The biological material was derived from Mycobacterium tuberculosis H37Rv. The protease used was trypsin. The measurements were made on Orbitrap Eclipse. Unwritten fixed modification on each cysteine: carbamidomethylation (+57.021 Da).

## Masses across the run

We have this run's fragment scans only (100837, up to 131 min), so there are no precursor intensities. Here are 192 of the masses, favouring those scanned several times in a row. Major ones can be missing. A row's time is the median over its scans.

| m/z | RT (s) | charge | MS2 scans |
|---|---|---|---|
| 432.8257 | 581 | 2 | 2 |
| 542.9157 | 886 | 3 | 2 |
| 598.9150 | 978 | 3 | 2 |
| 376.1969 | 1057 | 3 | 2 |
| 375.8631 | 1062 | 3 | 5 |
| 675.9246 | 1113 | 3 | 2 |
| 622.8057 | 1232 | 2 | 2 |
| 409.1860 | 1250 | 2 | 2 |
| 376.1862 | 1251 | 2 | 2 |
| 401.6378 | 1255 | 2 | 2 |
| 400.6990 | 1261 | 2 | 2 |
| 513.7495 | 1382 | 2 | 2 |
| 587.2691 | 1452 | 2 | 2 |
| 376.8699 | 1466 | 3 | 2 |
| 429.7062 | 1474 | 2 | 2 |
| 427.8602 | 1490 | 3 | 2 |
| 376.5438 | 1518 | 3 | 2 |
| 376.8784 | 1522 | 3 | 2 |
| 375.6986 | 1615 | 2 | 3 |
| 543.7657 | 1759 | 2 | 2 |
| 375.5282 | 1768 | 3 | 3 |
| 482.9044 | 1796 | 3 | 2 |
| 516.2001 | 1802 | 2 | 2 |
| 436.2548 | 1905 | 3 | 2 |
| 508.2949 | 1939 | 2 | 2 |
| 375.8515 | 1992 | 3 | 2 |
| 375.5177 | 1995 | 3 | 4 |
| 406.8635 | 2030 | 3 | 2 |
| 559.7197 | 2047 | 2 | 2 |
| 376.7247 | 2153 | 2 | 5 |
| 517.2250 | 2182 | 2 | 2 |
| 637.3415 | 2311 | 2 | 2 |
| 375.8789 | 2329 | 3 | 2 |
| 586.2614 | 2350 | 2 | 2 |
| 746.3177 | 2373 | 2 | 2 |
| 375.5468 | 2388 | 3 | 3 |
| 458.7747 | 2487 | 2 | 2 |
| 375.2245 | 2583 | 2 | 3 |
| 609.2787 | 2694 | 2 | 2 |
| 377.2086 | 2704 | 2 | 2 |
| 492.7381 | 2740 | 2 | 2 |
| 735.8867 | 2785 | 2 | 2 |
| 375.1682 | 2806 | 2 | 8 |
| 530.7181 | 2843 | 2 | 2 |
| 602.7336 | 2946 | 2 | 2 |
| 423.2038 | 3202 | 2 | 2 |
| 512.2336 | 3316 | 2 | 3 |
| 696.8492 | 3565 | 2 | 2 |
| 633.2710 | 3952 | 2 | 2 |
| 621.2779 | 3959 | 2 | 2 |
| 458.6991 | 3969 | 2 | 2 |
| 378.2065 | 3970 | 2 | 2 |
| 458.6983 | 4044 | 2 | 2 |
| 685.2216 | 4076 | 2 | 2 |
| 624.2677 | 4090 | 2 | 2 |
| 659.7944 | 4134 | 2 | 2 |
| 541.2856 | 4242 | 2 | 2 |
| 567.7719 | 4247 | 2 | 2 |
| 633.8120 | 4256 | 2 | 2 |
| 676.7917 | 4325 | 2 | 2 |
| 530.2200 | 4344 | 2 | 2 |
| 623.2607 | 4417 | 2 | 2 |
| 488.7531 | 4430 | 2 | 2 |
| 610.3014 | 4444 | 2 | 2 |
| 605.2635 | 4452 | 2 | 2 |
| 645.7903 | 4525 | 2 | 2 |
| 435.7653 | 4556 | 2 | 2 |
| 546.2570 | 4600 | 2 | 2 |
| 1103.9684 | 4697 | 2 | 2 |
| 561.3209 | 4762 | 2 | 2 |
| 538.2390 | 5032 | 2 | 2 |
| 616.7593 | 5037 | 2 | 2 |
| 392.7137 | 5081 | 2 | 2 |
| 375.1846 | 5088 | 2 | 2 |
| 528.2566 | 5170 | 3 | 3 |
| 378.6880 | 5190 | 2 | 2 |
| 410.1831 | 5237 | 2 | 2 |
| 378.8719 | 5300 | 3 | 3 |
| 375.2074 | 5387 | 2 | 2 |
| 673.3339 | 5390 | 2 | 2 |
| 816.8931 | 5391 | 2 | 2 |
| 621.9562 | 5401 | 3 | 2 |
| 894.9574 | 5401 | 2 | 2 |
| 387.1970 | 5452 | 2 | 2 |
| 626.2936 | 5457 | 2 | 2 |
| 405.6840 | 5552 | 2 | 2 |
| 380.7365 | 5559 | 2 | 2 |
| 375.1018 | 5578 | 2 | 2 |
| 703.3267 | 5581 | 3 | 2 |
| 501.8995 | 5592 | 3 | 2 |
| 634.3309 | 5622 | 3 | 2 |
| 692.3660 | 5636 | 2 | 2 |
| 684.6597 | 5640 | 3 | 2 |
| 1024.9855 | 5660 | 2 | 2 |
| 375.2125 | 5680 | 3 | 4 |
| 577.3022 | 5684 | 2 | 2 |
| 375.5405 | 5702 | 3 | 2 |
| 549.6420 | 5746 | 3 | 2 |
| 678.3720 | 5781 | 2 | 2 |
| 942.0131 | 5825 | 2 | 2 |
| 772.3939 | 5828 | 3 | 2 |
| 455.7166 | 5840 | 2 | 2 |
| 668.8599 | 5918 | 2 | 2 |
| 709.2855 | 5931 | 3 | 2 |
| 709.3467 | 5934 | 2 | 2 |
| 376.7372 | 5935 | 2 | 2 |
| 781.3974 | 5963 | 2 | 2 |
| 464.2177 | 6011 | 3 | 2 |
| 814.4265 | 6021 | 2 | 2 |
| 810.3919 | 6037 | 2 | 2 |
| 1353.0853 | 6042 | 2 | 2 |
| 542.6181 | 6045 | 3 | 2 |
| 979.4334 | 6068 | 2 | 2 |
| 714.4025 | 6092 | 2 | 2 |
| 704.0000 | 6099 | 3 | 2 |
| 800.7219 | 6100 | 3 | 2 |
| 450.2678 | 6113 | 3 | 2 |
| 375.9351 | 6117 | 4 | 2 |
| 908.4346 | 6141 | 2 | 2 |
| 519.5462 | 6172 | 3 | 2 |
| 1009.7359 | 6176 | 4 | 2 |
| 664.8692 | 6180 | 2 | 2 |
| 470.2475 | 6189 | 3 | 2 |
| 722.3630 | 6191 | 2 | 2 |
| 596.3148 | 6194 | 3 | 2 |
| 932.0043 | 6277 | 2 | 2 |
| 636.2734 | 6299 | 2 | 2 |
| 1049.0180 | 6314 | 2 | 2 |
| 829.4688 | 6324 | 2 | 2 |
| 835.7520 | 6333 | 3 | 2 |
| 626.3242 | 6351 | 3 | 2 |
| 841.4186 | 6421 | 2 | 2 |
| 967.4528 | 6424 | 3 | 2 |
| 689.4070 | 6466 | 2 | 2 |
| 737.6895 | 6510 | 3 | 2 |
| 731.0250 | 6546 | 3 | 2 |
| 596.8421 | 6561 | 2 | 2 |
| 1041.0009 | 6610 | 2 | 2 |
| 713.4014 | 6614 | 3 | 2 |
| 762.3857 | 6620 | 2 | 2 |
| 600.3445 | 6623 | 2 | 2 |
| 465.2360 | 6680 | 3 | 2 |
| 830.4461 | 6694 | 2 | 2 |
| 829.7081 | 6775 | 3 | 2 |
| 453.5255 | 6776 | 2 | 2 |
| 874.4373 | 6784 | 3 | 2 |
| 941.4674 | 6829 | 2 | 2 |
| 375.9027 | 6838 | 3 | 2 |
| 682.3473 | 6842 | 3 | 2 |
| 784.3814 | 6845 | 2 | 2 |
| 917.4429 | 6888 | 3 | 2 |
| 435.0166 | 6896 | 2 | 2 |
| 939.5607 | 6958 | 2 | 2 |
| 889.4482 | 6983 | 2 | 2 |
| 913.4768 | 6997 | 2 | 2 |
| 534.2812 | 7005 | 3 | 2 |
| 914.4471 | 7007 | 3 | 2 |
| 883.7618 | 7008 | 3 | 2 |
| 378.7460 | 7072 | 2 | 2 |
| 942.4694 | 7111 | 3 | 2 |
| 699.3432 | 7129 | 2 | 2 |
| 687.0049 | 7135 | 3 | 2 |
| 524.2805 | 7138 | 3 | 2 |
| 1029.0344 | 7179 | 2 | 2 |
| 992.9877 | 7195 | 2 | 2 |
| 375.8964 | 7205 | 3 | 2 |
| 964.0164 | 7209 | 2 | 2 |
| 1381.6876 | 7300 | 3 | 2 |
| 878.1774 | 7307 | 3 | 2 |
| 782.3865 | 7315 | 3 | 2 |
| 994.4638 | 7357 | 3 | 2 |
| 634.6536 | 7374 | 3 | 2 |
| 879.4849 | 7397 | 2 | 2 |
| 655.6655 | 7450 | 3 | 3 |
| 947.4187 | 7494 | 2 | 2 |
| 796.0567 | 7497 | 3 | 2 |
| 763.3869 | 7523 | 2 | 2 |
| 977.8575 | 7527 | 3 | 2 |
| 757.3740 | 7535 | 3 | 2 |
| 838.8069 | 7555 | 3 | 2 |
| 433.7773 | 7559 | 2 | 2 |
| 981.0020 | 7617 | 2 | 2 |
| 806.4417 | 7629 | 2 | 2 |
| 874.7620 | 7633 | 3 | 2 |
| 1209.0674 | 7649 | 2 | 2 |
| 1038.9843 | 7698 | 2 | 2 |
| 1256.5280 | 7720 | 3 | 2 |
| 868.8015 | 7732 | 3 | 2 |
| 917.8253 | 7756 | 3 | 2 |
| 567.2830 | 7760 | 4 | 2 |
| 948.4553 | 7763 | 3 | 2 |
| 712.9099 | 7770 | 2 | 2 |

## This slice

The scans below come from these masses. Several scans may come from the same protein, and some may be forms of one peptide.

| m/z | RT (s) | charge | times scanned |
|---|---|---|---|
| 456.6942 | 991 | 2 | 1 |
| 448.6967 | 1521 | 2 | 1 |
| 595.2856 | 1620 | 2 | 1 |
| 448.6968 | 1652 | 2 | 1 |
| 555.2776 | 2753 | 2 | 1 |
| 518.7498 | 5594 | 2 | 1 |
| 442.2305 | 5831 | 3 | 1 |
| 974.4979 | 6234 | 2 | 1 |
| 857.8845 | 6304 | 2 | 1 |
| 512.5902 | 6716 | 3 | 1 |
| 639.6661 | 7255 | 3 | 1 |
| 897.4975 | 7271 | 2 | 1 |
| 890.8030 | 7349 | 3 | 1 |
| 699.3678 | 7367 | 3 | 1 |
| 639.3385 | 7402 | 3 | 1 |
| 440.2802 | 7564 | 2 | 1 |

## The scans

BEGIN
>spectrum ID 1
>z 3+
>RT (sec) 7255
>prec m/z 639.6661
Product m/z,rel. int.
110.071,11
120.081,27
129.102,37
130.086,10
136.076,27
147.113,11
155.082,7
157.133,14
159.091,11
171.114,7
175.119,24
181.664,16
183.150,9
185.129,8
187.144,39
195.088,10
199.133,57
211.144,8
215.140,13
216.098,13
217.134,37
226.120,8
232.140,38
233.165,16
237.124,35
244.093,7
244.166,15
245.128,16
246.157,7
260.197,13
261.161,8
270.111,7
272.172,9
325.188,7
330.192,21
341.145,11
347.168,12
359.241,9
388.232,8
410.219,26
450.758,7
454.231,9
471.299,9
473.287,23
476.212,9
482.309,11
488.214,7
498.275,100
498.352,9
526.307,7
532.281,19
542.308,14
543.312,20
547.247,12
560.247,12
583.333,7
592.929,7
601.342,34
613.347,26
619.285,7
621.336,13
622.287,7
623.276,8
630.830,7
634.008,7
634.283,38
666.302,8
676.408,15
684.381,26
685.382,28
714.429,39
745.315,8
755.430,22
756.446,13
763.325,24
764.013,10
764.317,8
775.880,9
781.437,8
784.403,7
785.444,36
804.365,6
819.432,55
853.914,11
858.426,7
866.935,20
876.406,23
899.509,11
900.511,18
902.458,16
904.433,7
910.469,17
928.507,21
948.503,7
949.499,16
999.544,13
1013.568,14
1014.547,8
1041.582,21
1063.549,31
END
Assigned peaks: y1 +R (175.119), y2 +G (232.140), y3 +N(deam) (347.168), y4 +E (476.212), y5 +A (547.247), y6 +S (634.283), y7 +E (763.325), y8 +L (876.406), y16 2+ (866.935), y17 2+ +A (902.458), b2 +LA (185.129), b5 +ANR (526.307), b8 +PGT (781.437), b9 +F (928.507), b10 +L (1041.582), y7-H2O (745.315), y16-NH3 2+ (858.426), a2 (157.133), a9 (900.511), imm F (120.081)
Match: LAANRPGTFLLESAEN(deam)GR
Probability correct: 99%

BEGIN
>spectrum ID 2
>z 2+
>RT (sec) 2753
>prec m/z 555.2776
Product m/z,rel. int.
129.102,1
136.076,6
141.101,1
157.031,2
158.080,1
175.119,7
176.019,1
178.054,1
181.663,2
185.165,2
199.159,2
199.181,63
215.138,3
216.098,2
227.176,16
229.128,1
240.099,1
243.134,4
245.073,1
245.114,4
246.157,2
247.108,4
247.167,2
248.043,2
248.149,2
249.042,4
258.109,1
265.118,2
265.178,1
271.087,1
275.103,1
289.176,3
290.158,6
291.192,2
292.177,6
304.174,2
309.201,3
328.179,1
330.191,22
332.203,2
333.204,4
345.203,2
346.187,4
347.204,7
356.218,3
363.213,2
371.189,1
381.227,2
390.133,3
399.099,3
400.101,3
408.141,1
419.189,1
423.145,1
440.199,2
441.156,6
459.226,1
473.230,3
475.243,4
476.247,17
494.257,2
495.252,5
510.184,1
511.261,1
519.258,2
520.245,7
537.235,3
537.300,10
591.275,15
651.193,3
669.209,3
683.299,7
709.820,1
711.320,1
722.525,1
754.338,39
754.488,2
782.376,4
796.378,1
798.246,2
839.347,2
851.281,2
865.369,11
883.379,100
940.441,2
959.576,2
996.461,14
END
Assigned peaks: y1 +R (175.119), y2 +A (246.157), y3 +T (347.204), y4 +E (476.247), y5 +D (591.275), y6 +Y (754.338), y7 +E (883.379), y8 +I (996.461), b2 +LI (227.176), b3 +E (356.218), y2-NH3 (229.128), y7-H2O (865.369), a2 (199.181), internal-IE-CO (215.138), internal-IE (243.134), internal-EYD-H2O (390.133), internal-EYD (408.141), imm Y (136.076)
Match: LIEYDETAR
Probability correct: 99%

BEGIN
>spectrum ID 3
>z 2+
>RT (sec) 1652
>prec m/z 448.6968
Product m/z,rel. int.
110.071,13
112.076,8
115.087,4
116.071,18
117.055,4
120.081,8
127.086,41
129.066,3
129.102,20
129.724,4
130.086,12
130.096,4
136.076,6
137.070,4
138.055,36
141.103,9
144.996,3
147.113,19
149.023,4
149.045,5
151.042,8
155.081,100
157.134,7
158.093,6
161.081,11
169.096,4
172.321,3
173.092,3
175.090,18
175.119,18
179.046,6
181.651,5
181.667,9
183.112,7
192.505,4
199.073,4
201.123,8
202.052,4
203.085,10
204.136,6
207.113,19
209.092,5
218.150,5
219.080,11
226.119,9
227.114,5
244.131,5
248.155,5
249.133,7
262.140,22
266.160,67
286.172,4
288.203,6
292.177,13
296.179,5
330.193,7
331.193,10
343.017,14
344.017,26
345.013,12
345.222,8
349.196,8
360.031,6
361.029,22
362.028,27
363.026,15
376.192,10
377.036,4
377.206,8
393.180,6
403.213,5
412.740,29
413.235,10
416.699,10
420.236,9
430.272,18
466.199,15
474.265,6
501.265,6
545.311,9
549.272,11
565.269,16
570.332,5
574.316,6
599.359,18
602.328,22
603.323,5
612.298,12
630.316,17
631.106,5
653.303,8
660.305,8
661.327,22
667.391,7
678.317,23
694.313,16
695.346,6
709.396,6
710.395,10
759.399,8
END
Assigned peaks: y1 +K (147.113), y2 +D (262.140), y3 +M (393.180), y5 +VG (549.272), y6 +E (678.317), b2 +AM(ox) (219.080), y1-H2O (129.102), y1-NH3 (130.086), y2-H2O (244.131), y6-H2O (660.305), b2-CH4SO (155.081), p-CH4SO 2+ (416.699)
Match: AM(ox)EVGMDK
Probability correct: 65%
Runners-up: AMEVGM(ox)DK (confidence 25%)
The doubt is over which residue is modified.

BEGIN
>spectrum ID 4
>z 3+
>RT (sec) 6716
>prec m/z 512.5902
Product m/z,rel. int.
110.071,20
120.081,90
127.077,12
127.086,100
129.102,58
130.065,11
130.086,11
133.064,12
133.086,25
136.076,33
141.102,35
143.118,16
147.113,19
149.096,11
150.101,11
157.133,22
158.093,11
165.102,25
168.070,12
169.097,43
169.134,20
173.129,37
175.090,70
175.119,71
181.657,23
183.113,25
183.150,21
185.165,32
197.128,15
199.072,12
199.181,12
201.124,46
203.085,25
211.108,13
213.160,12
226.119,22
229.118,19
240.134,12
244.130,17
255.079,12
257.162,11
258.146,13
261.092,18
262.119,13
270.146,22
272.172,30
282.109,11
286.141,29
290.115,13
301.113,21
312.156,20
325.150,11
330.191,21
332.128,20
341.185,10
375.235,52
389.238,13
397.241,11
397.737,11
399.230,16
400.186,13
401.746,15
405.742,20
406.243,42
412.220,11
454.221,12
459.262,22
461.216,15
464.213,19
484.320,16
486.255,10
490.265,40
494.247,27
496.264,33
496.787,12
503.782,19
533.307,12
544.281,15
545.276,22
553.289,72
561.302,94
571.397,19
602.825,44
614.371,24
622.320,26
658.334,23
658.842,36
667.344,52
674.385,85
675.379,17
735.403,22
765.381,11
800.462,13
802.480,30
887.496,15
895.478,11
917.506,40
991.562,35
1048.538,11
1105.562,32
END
Assigned peaks: y1 +R (175.119), y3 +TV (375.235), y4 +D (490.265), y5 +A (561.302), y6 +L (674.385), y7 +K (802.480), y7 2+ (401.746), y8 +D (917.506), y8 2+ (459.262), y9 +M (1048.538), y10 +G (1105.562), y10 2+ (553.289), y11 2+ +V (602.825), y12 2+ +E (667.344), b2 +AM (203.085), b3 +E (332.128), y1-NH3 (158.093), y2-NH3 (257.162), y5-NH3 (544.281), y12-H2O 2+ (658.334), y12-NH3 2+ (658.842), a2 (175.090), internal-EVG (286.141)
Match: AMEVGMDKLADTVR
Probability correct: 99%

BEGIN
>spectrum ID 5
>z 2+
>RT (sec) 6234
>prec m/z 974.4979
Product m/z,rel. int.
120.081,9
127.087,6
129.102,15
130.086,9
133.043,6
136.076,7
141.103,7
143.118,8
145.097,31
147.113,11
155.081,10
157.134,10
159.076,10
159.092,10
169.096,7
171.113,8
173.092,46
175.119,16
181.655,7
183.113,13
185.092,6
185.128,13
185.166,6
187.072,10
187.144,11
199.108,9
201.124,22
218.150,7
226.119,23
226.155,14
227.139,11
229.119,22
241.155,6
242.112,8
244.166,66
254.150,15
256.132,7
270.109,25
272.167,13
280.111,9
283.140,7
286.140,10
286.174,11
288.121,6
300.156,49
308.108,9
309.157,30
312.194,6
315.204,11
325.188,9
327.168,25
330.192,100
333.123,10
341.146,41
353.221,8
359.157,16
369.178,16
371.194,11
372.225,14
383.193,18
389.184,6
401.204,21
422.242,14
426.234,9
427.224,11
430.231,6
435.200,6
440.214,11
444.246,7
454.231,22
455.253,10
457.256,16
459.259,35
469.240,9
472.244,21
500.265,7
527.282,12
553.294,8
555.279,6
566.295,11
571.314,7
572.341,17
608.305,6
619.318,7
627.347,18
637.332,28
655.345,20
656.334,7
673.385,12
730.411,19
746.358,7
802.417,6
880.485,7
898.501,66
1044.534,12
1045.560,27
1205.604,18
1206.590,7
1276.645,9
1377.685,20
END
Assigned peaks: y1 +K (147.113), y2 +P (244.166), y3 +A (315.204), y4 +G (372.225), y5 +S (459.259), y6 +L (572.341), y7 +T (673.385), y8 +G (730.411), y10 +PA (898.501), y11 +F (1045.560), y12 +C (1205.604), y13 +A (1276.645), y14 +T (1377.685), b2 +TA (173.092), b3 +L (286.174), b4 +D (401.204), b5 +A (472.244), b6 +V (571.314), y1-H2O (129.102), y1-NH3 (130.086), y2-H2O (226.155), y2-NH3 (227.139), y10-H2O (880.485), b2-H2O (155.081), b4-H2O (383.193), b5-H2O (454.231), b6-H2O (553.294), a2 (145.097), a5 (444.246), internal-PAG (226.119), internal-DAV (286.140), internal-ALD (300.156), internal-PAGT (327.168), internal-TAC (333.123), internal-ALDA (371.194), internal-PAGTLS (527.282), imm F (120.081), imm C(cam) (133.043)
Match: TALDAVTACFPAGTLSGAPK
Probability correct: 99%

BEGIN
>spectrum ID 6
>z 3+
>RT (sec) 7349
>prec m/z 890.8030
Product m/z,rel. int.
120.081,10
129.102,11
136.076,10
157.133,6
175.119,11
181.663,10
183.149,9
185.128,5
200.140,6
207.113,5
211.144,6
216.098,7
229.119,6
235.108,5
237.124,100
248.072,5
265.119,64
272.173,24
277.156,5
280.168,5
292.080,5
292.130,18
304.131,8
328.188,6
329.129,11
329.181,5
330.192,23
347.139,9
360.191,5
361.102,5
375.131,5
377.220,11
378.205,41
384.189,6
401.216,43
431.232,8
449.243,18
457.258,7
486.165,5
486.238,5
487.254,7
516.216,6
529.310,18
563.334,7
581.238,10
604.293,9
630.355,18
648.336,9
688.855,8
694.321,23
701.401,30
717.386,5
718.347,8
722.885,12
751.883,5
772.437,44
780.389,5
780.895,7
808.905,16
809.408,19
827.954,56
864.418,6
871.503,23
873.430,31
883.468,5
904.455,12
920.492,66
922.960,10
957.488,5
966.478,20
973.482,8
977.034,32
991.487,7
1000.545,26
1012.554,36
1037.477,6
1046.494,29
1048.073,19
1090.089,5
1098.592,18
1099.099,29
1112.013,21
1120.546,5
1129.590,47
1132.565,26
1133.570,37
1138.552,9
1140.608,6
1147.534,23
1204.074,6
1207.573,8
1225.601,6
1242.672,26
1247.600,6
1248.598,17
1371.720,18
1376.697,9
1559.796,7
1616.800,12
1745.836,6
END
Assigned peaks: y1 +R (175.119), y2 +P (272.173), y3 +E (401.216), y13 2+ (722.885), y15 2+ +PL (827.954), y17 2+ +GQ (920.492), y18 2+ +L (977.034), y19 2+ +A (1012.554), y20 2+ +A (1048.073), y21 2+ +T (1098.592), b2 +LD (229.119), b3 +V (328.188), b7 (718.347), y3-NH3 (384.189), y11-H2O (1242.672), y16-NH3 2+ (883.468), y21-NH3 2+ (1090.089), imm F (120.081), y21 2+ M+1 (1099.099)
Match: LDVM(ox)TAALGQPLPSTVATFSRPEPR
Probability correct: 99%
Probably mixed in: TYLAMCSVEGGMEIEEVAATKPER [z=3] - b2 (265.119), b3 (378.205), b4 (449.243), y4 (529.310), y5 (630.355), y6 (701.401), y7 (772.437), y8 (871.503), y9 (1000.545), y10 (1129.590), y12 (1371.720), y15 (1616.800), y16 (1745.836)

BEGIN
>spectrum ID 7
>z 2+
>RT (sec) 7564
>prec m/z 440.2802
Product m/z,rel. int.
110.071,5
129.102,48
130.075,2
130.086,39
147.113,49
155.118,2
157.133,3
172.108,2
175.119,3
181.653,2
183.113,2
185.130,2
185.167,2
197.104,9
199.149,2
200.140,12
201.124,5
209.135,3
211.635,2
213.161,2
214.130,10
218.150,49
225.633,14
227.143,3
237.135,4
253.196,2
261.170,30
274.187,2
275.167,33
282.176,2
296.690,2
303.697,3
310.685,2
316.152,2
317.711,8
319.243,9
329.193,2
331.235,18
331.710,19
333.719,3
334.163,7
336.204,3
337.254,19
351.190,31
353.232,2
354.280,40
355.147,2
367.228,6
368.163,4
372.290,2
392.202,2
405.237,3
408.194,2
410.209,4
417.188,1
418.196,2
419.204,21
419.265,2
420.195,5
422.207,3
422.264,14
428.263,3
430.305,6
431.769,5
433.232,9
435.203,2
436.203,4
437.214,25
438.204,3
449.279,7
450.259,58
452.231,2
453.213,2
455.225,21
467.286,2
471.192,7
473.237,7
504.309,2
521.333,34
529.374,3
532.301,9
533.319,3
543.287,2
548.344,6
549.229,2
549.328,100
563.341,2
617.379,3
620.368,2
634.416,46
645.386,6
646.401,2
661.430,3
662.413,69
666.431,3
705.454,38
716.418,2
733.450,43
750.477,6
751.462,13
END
Assigned peaks: y1 +K (147.113), y2 +A (218.150), y3 +L (331.235), y4 +V (430.305), y5 +V (529.374), y6 +H (666.431), y6 2+ (333.719), b2 +GR (214.130), b3 +H (351.190), b4 +V (450.259), b4 2+ (225.633), b5 +V (549.328), b5 2+ (275.167), b6 +L (662.413), b6 2+ (331.710), b7 +A (733.450), b7 2+ (367.228), y1-H2O (129.102), y1-NH3 (130.086), y2-H2O (200.140), y2-NH3 (201.124), b2-NH3 (197.104), b3-NH3 (334.163), b4-NH3 (433.232), b5-NH3 (532.301), b6-NH3 (645.386), b7-NH3 (716.418), a4 (422.264), a5 (521.333), a6 (634.416), a7 (705.454), p-NH3 2+ (431.769), internal-LA-CO (157.133), internal-LA (185.130), internal-VL-CO (185.167), internal-VL (213.161), internal-HV (237.135), internal-HVV (336.204), imm H (110.071)
Match: GRHVVLAK
Probability correct: 99%

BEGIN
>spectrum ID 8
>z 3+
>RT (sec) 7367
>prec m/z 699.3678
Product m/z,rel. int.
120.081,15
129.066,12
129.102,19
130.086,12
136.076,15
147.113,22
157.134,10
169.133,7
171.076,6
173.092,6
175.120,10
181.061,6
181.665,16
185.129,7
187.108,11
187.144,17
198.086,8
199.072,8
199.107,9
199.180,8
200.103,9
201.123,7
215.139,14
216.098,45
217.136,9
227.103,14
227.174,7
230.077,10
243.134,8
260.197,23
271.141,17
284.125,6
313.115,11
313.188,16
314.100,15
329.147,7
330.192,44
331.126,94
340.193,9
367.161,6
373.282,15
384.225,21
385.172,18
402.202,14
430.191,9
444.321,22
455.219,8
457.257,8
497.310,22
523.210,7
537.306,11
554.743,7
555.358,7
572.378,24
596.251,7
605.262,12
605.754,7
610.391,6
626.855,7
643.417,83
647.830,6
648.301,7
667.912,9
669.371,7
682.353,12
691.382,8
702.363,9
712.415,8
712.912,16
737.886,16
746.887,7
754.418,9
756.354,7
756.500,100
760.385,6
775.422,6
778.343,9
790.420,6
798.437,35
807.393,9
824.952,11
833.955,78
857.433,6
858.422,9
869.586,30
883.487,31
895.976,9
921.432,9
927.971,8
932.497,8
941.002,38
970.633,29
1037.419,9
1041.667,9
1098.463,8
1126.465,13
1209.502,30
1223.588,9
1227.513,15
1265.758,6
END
Assigned peaks: -
Match: no confident match

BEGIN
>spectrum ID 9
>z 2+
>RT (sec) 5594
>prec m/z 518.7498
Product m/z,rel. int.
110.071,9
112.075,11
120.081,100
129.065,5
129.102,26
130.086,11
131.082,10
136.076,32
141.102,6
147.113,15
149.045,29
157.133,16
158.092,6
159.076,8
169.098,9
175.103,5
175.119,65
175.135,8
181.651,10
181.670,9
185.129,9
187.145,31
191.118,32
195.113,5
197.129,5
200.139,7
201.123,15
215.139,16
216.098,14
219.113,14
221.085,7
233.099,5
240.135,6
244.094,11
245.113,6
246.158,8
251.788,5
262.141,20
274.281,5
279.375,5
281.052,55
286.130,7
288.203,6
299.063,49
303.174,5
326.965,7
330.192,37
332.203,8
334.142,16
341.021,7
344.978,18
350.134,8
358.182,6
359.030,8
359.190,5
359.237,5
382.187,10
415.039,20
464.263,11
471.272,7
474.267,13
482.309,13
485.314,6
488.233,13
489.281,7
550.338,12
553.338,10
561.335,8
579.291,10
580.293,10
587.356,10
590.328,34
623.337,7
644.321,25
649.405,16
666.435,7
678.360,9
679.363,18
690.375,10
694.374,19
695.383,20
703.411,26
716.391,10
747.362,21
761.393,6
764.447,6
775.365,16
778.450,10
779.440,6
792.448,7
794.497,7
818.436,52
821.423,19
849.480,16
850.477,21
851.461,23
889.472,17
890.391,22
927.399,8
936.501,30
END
Assigned peaks: y1 +K (147.113), y2 +D (262.141), b3 +RAM (359.190), b4 +E (488.233), b6 +VG (644.321), b7 +M (775.365), b8 +D (890.391), y1-H2O (129.102), y1-NH3 (130.086), y2-NH3 (245.113)
Match: RAMEVGMDK
Probability correct: 90%

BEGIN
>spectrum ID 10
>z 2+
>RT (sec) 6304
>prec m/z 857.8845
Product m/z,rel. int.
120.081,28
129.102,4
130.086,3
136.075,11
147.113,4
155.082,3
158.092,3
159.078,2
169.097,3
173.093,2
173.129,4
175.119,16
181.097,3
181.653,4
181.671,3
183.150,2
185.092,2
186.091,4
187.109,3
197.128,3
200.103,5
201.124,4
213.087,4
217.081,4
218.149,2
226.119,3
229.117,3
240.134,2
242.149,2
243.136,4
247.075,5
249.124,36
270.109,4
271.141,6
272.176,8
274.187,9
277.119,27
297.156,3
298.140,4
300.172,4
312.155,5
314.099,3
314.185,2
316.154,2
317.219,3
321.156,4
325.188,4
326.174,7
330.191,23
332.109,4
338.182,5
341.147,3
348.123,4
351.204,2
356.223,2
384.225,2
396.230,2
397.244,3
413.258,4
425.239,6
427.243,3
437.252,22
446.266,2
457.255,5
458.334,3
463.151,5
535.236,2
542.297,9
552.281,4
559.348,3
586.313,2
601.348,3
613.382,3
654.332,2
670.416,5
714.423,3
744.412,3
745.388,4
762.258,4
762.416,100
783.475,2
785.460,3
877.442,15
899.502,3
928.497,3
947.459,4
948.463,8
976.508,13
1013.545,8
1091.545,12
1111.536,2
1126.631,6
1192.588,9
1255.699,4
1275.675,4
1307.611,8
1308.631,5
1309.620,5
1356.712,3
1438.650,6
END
Assigned peaks: y1 +R (175.119), y2 +Y (338.182), y3 +V (437.252), y4 +D (552.281), y6 +PI (762.416), y7 +D (877.442), y8 +V (976.508), y9 +D (1091.545), y10 +T (1192.588), y11 +D (1307.611), y12 +M (1438.650), b2 +FE (277.119), y1-NH3 (158.092), y2-NH3 (321.156), y6-H2O (744.412), y6-NH3 (745.388), a2 (249.124), internal-DP-CO (185.092), internal-ID-CO (201.124), internal-DP (213.087), internal-DT (217.081), internal-ID (229.117), internal-MD (247.075), internal-VDP (312.155), internal-DTD-H2O (314.099), internal-DPI (326.174), internal-DTD (332.109), internal-MDT (348.123), internal-VDPI (425.239), internal-MDTD (463.151), imm F (120.081), imm Y (136.075)
Match: FEMDTDVDPIDVYR
Probability correct: 99%
Probably mixed in: AAGAAVALYEEPDVLVK [z=2] - y1 (147.113), b3 (200.103), b4 (271.141), y4 (458.334), y6 (670.416), y8 (928.497)

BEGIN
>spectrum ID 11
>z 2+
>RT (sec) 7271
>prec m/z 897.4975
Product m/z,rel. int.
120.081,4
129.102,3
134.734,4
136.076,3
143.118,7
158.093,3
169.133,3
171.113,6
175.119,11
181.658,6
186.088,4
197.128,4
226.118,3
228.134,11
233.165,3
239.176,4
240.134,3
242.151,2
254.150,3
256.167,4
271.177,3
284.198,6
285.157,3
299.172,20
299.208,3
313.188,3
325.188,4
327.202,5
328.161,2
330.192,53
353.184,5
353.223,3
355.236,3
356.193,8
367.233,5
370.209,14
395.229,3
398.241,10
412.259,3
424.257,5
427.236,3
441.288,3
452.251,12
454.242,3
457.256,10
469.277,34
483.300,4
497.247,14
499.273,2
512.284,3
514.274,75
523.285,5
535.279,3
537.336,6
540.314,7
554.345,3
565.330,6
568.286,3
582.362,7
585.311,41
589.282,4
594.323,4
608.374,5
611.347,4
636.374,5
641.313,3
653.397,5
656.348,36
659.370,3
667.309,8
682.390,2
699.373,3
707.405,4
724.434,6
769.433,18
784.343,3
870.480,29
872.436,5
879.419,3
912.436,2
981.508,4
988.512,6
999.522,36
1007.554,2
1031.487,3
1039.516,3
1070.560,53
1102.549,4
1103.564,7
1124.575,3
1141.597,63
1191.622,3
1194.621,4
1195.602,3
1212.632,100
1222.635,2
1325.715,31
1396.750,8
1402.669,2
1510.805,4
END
Assigned peaks: y1 +R (175.119), y5 (514.274), y6 +A (585.311), y7 +A (656.348), y8 +L (769.433), y9 +T (870.480), y10 +E (999.522), y11 +A (1070.560), y12 +A (1141.597), y13 +A (1212.632), y14 +I (1325.715), y15 +A (1396.750), y16 +N (1510.805), b2 +AV (171.113), b3 +L (284.198), b4 +N (398.241), b5 +A (469.277), b6 +I (582.362), b7 +A (653.397), b8 +A (724.434), y1-NH3 (158.093), y5-NH3 (497.247), y6-NH3 (568.286), y10-H2O (981.508), y12-NH3 (1124.575), y13-H2O (1194.621), y13-NH3 (1195.602), b5-NH3 (452.251), b6-NH3 (565.330), b7-NH3 (636.374), b8-NH3 (707.405), b11-H2O (1007.554), a2 (143.118), internal-NA (186.088), internal-APG (226.118), internal-LN (228.134), internal-AAP (240.134), internal-AIA (256.167), internal-LNA (299.172), internal-VLN (327.202), internal-NAIA (370.209)
Match: AVLNAIAAAETLAAPGANR
Probability correct: 99%

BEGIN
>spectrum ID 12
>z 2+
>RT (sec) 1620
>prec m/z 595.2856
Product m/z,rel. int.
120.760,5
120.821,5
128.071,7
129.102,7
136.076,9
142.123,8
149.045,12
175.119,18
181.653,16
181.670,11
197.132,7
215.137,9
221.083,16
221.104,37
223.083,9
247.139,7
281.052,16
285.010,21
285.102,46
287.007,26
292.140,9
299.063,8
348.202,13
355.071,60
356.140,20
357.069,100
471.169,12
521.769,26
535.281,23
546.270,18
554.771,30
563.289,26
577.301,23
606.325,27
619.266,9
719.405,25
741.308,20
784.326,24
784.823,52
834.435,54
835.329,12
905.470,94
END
Assigned peaks: y1 +R (175.119), y5 (535.281), y6 +A (606.325), y7 +L (719.405), y8 +D (834.435), y9 +A (905.470), y10 2+ +H (521.769), b2 +M(ox)H (285.102), b3 +A (356.140), b4 +D (471.169), b2-CH4SO (221.104), b3-CH4SO (292.140), p-CH4SO 2+ (563.289)
Match: M(ox)HADLAATTSR
Probability correct: 99%

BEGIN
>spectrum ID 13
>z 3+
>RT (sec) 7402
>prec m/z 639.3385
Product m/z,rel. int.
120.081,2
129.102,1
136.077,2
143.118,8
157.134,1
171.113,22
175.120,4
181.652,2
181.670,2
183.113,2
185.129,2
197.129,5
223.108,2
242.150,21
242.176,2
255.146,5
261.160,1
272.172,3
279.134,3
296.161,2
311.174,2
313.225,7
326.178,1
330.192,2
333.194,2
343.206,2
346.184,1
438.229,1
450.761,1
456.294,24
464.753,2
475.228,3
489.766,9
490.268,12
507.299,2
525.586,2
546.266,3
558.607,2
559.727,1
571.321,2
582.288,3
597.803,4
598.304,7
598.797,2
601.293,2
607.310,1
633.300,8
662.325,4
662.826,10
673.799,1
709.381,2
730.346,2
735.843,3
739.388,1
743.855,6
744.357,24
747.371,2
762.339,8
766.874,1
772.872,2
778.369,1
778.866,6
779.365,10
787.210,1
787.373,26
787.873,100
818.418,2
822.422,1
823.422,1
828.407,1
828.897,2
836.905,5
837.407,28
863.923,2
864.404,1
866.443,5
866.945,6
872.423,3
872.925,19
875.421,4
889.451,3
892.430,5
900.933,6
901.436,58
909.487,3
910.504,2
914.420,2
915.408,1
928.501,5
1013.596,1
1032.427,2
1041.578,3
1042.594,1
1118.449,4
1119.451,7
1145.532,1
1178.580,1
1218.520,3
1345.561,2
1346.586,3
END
Against scan 1, this peptide measures about 0.98 Da lighter. Recurring here: that scan's b2, b9, b10 and y1. Shifted by that mass: scan 1's y3 to 346.184, y4 to 475.228, y5 to 546.266, y6 to 633.300, y7 to 762.339.
Assigned peaks: y1 +R (175.120), y3 +NG (346.184), y4 +E (475.228), y5 +A (546.266), y6 +S (633.300), y7 +E (762.339), y8 +L (875.421), y16 2+ (866.443), b2 +LA (185.129), b9 (928.501), b9 2+ (464.753), b10 +L (1041.578), y15-NH3 2+ (822.422), b5-NH3 2+ (255.146), b9-H2O (910.504), a2 (157.134), a10 (1013.596), imm F (120.081), y16 2+ M+1 (866.945)
Match: LAANRPGTFLLESAENGR
Probability correct: 90%

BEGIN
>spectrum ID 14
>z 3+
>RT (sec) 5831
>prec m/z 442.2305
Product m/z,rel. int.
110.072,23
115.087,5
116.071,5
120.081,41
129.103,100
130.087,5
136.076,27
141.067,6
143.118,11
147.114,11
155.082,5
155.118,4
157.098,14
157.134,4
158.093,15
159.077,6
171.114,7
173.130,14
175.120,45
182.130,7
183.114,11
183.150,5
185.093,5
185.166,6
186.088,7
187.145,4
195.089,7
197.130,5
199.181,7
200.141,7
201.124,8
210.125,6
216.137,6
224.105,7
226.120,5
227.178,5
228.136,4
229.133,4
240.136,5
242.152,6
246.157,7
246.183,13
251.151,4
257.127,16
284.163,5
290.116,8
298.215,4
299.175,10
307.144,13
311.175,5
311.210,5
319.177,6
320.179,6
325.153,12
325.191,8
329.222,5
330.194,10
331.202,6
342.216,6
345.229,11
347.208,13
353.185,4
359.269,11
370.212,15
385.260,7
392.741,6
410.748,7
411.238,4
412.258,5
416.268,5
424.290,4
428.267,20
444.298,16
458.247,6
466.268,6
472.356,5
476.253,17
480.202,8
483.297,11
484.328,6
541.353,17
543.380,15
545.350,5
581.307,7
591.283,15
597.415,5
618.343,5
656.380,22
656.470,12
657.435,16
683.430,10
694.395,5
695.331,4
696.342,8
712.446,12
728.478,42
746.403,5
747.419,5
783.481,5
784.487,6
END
Compared with scan 2, this peptide measures about 215.13 Da heavier. The peaks in common include that scan's y1, y2, y3, y4 and y5.
Assigned peaks: y1 +R (175.120), y2 +A (246.157), y3 +T (347.208), y4 +E (476.253), y5 +D (591.283), b2 +SK (216.137), b3 +L (329.222), y1-NH3 (158.093), y2-NH3 (229.133), y4-H2O (458.247), b3-H2O (311.210), imm Y (136.076)
Match: SKLIEYDETAR
Probability correct: 99%
Probably mixed in: GVANALLVK [z=2] - y1 (147.114), b2 (157.098), b3 (228.136), y2 (246.183), y3 (359.269), y4 (472.356), y6 (657.435), y7 (728.478)

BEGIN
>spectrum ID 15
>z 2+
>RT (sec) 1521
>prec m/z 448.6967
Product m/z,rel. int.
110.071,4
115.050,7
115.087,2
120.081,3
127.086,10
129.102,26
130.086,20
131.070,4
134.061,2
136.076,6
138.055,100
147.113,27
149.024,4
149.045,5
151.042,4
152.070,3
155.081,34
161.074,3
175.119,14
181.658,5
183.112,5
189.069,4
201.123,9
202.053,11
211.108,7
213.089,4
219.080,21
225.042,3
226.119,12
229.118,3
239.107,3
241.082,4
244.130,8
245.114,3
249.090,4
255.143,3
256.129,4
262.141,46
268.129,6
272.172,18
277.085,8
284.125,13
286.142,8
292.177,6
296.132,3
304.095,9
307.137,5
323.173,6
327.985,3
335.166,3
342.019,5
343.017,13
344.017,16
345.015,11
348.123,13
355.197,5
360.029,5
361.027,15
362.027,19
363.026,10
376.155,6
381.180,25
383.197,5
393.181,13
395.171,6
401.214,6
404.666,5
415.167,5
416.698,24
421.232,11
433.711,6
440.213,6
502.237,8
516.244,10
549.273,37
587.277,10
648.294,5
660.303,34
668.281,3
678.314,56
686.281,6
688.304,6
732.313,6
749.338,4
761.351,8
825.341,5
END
Against scan 9, this peptide measures about 140.11 Da lighter. Shared peaks include scan 9's y1 and y2. Moved by the same mass: that scan's b3 to 219.080 (b2 here), b4 to 348.123 (b3 here).
Assigned peaks: y1 +K (147.113), y2 +D (262.141), y3 +M (393.181), y5 +VG (549.273), y6 +E (678.314), y7 +M(ox) (825.341), b2 +AM(ox) (219.080), b3 +E (348.123), y1-H2O (129.102), y1-NH3 (130.086), y2-H2O (244.130), y2-NH3 (245.114), y3-NH3 (376.155), y6-H2O (660.303), y7-CH4SO (761.351), y7-NH3 2+ (404.666), b2-CH4SO (155.081), b3-CH4SO (284.125), b5-CH4SO (440.213), b7-CH4SO (686.281), p-CH4SO 2+ (416.698), internal-EVG-H2O (268.129), internal-EVG (286.142), internal-GMD (304.095)
Match: AM(ox)EVGMDK
Probability correct: 99%

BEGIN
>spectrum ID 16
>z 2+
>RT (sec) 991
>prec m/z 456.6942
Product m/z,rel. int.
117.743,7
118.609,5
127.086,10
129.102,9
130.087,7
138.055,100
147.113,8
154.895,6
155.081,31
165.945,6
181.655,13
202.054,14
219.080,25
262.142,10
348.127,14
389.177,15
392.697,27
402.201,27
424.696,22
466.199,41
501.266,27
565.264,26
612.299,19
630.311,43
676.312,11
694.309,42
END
Relative to scan 15, the neutral mass is about 16.00 Da heavier. Recurring here: that scan's b2, b3, y1 and y2. Moved by the same mass: that scan's y5 to 565.264, y6 to 694.309.
Assigned peaks: y1 +K (147.113), y2 +D (262.142), y4 +GM(ox) (466.199), y5 +V (565.264), y6 +E (694.309), b2 +AM(ox) (219.080), b3 +E (348.127), y1-H2O (129.102), y1-NH3 (130.087), y4-CH4SO (402.201), y5-CH4SO (501.266), y6-CH4SO (630.311), b2-CH4SO (155.081), p-CH4SO 2+ (424.696)
Match: AM(ox)EVGM(ox)DK
Probability correct: 99%

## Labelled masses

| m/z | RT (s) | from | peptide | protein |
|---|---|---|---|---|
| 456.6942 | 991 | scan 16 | AM(ox)EVGM(ox)DK | groEL1 |
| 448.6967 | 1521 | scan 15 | AM(ox)EVGMDK | groEL1 |
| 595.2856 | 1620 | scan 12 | M(ox)HADLAATTSR | trpE |
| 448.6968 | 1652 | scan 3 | AM(ox)EVGMDK (site uncertain) | groEL1 |
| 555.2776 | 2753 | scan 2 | LIEYDETAR | groEL1 |
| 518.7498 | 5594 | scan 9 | RAMEVGMDK | groEL1 |
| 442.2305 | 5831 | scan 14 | SKLIEYDETAR | groEL1 |
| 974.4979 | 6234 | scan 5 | TALDAVTACFPAGTLSGAPK | trpE |
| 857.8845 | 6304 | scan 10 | FEMDTDVDPIDVYR | trpE |
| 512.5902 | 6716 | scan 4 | AMEVGMDKLADTVR | groEL1 |
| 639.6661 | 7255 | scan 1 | LAANRPGTFLLESAEN(deam)GR | trpE |
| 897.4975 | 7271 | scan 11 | AVLNAIAAAETLAAPGANR | trpE |
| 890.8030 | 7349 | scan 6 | LDVM(ox)TAALGQPLPSTVATFSRPEPR | trpE |
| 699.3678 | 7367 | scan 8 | unknown | - |
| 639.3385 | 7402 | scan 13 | LAANRPGTFLLESAENGR | trpE |
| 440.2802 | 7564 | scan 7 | GRHVVLAK | groEL1 |

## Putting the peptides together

- Scans 1, 5, 6, 10, 11, 12 and 13: 6 peptides of Anthranilate synthase component 1 (trpE, P9WFX3). These scans cover residues 1-11, 44-61, 202-226, 261-274, 402-421 and 495-513 of its 516 residues.
- Scans 2, 3, 4, 7, 9, 14, 15 and 16: 6 peptides of Chaperonin GroEL 1 (groEL1, P9WPE9). These scans cover residues 2-27 and 34-41 of its 539 residues.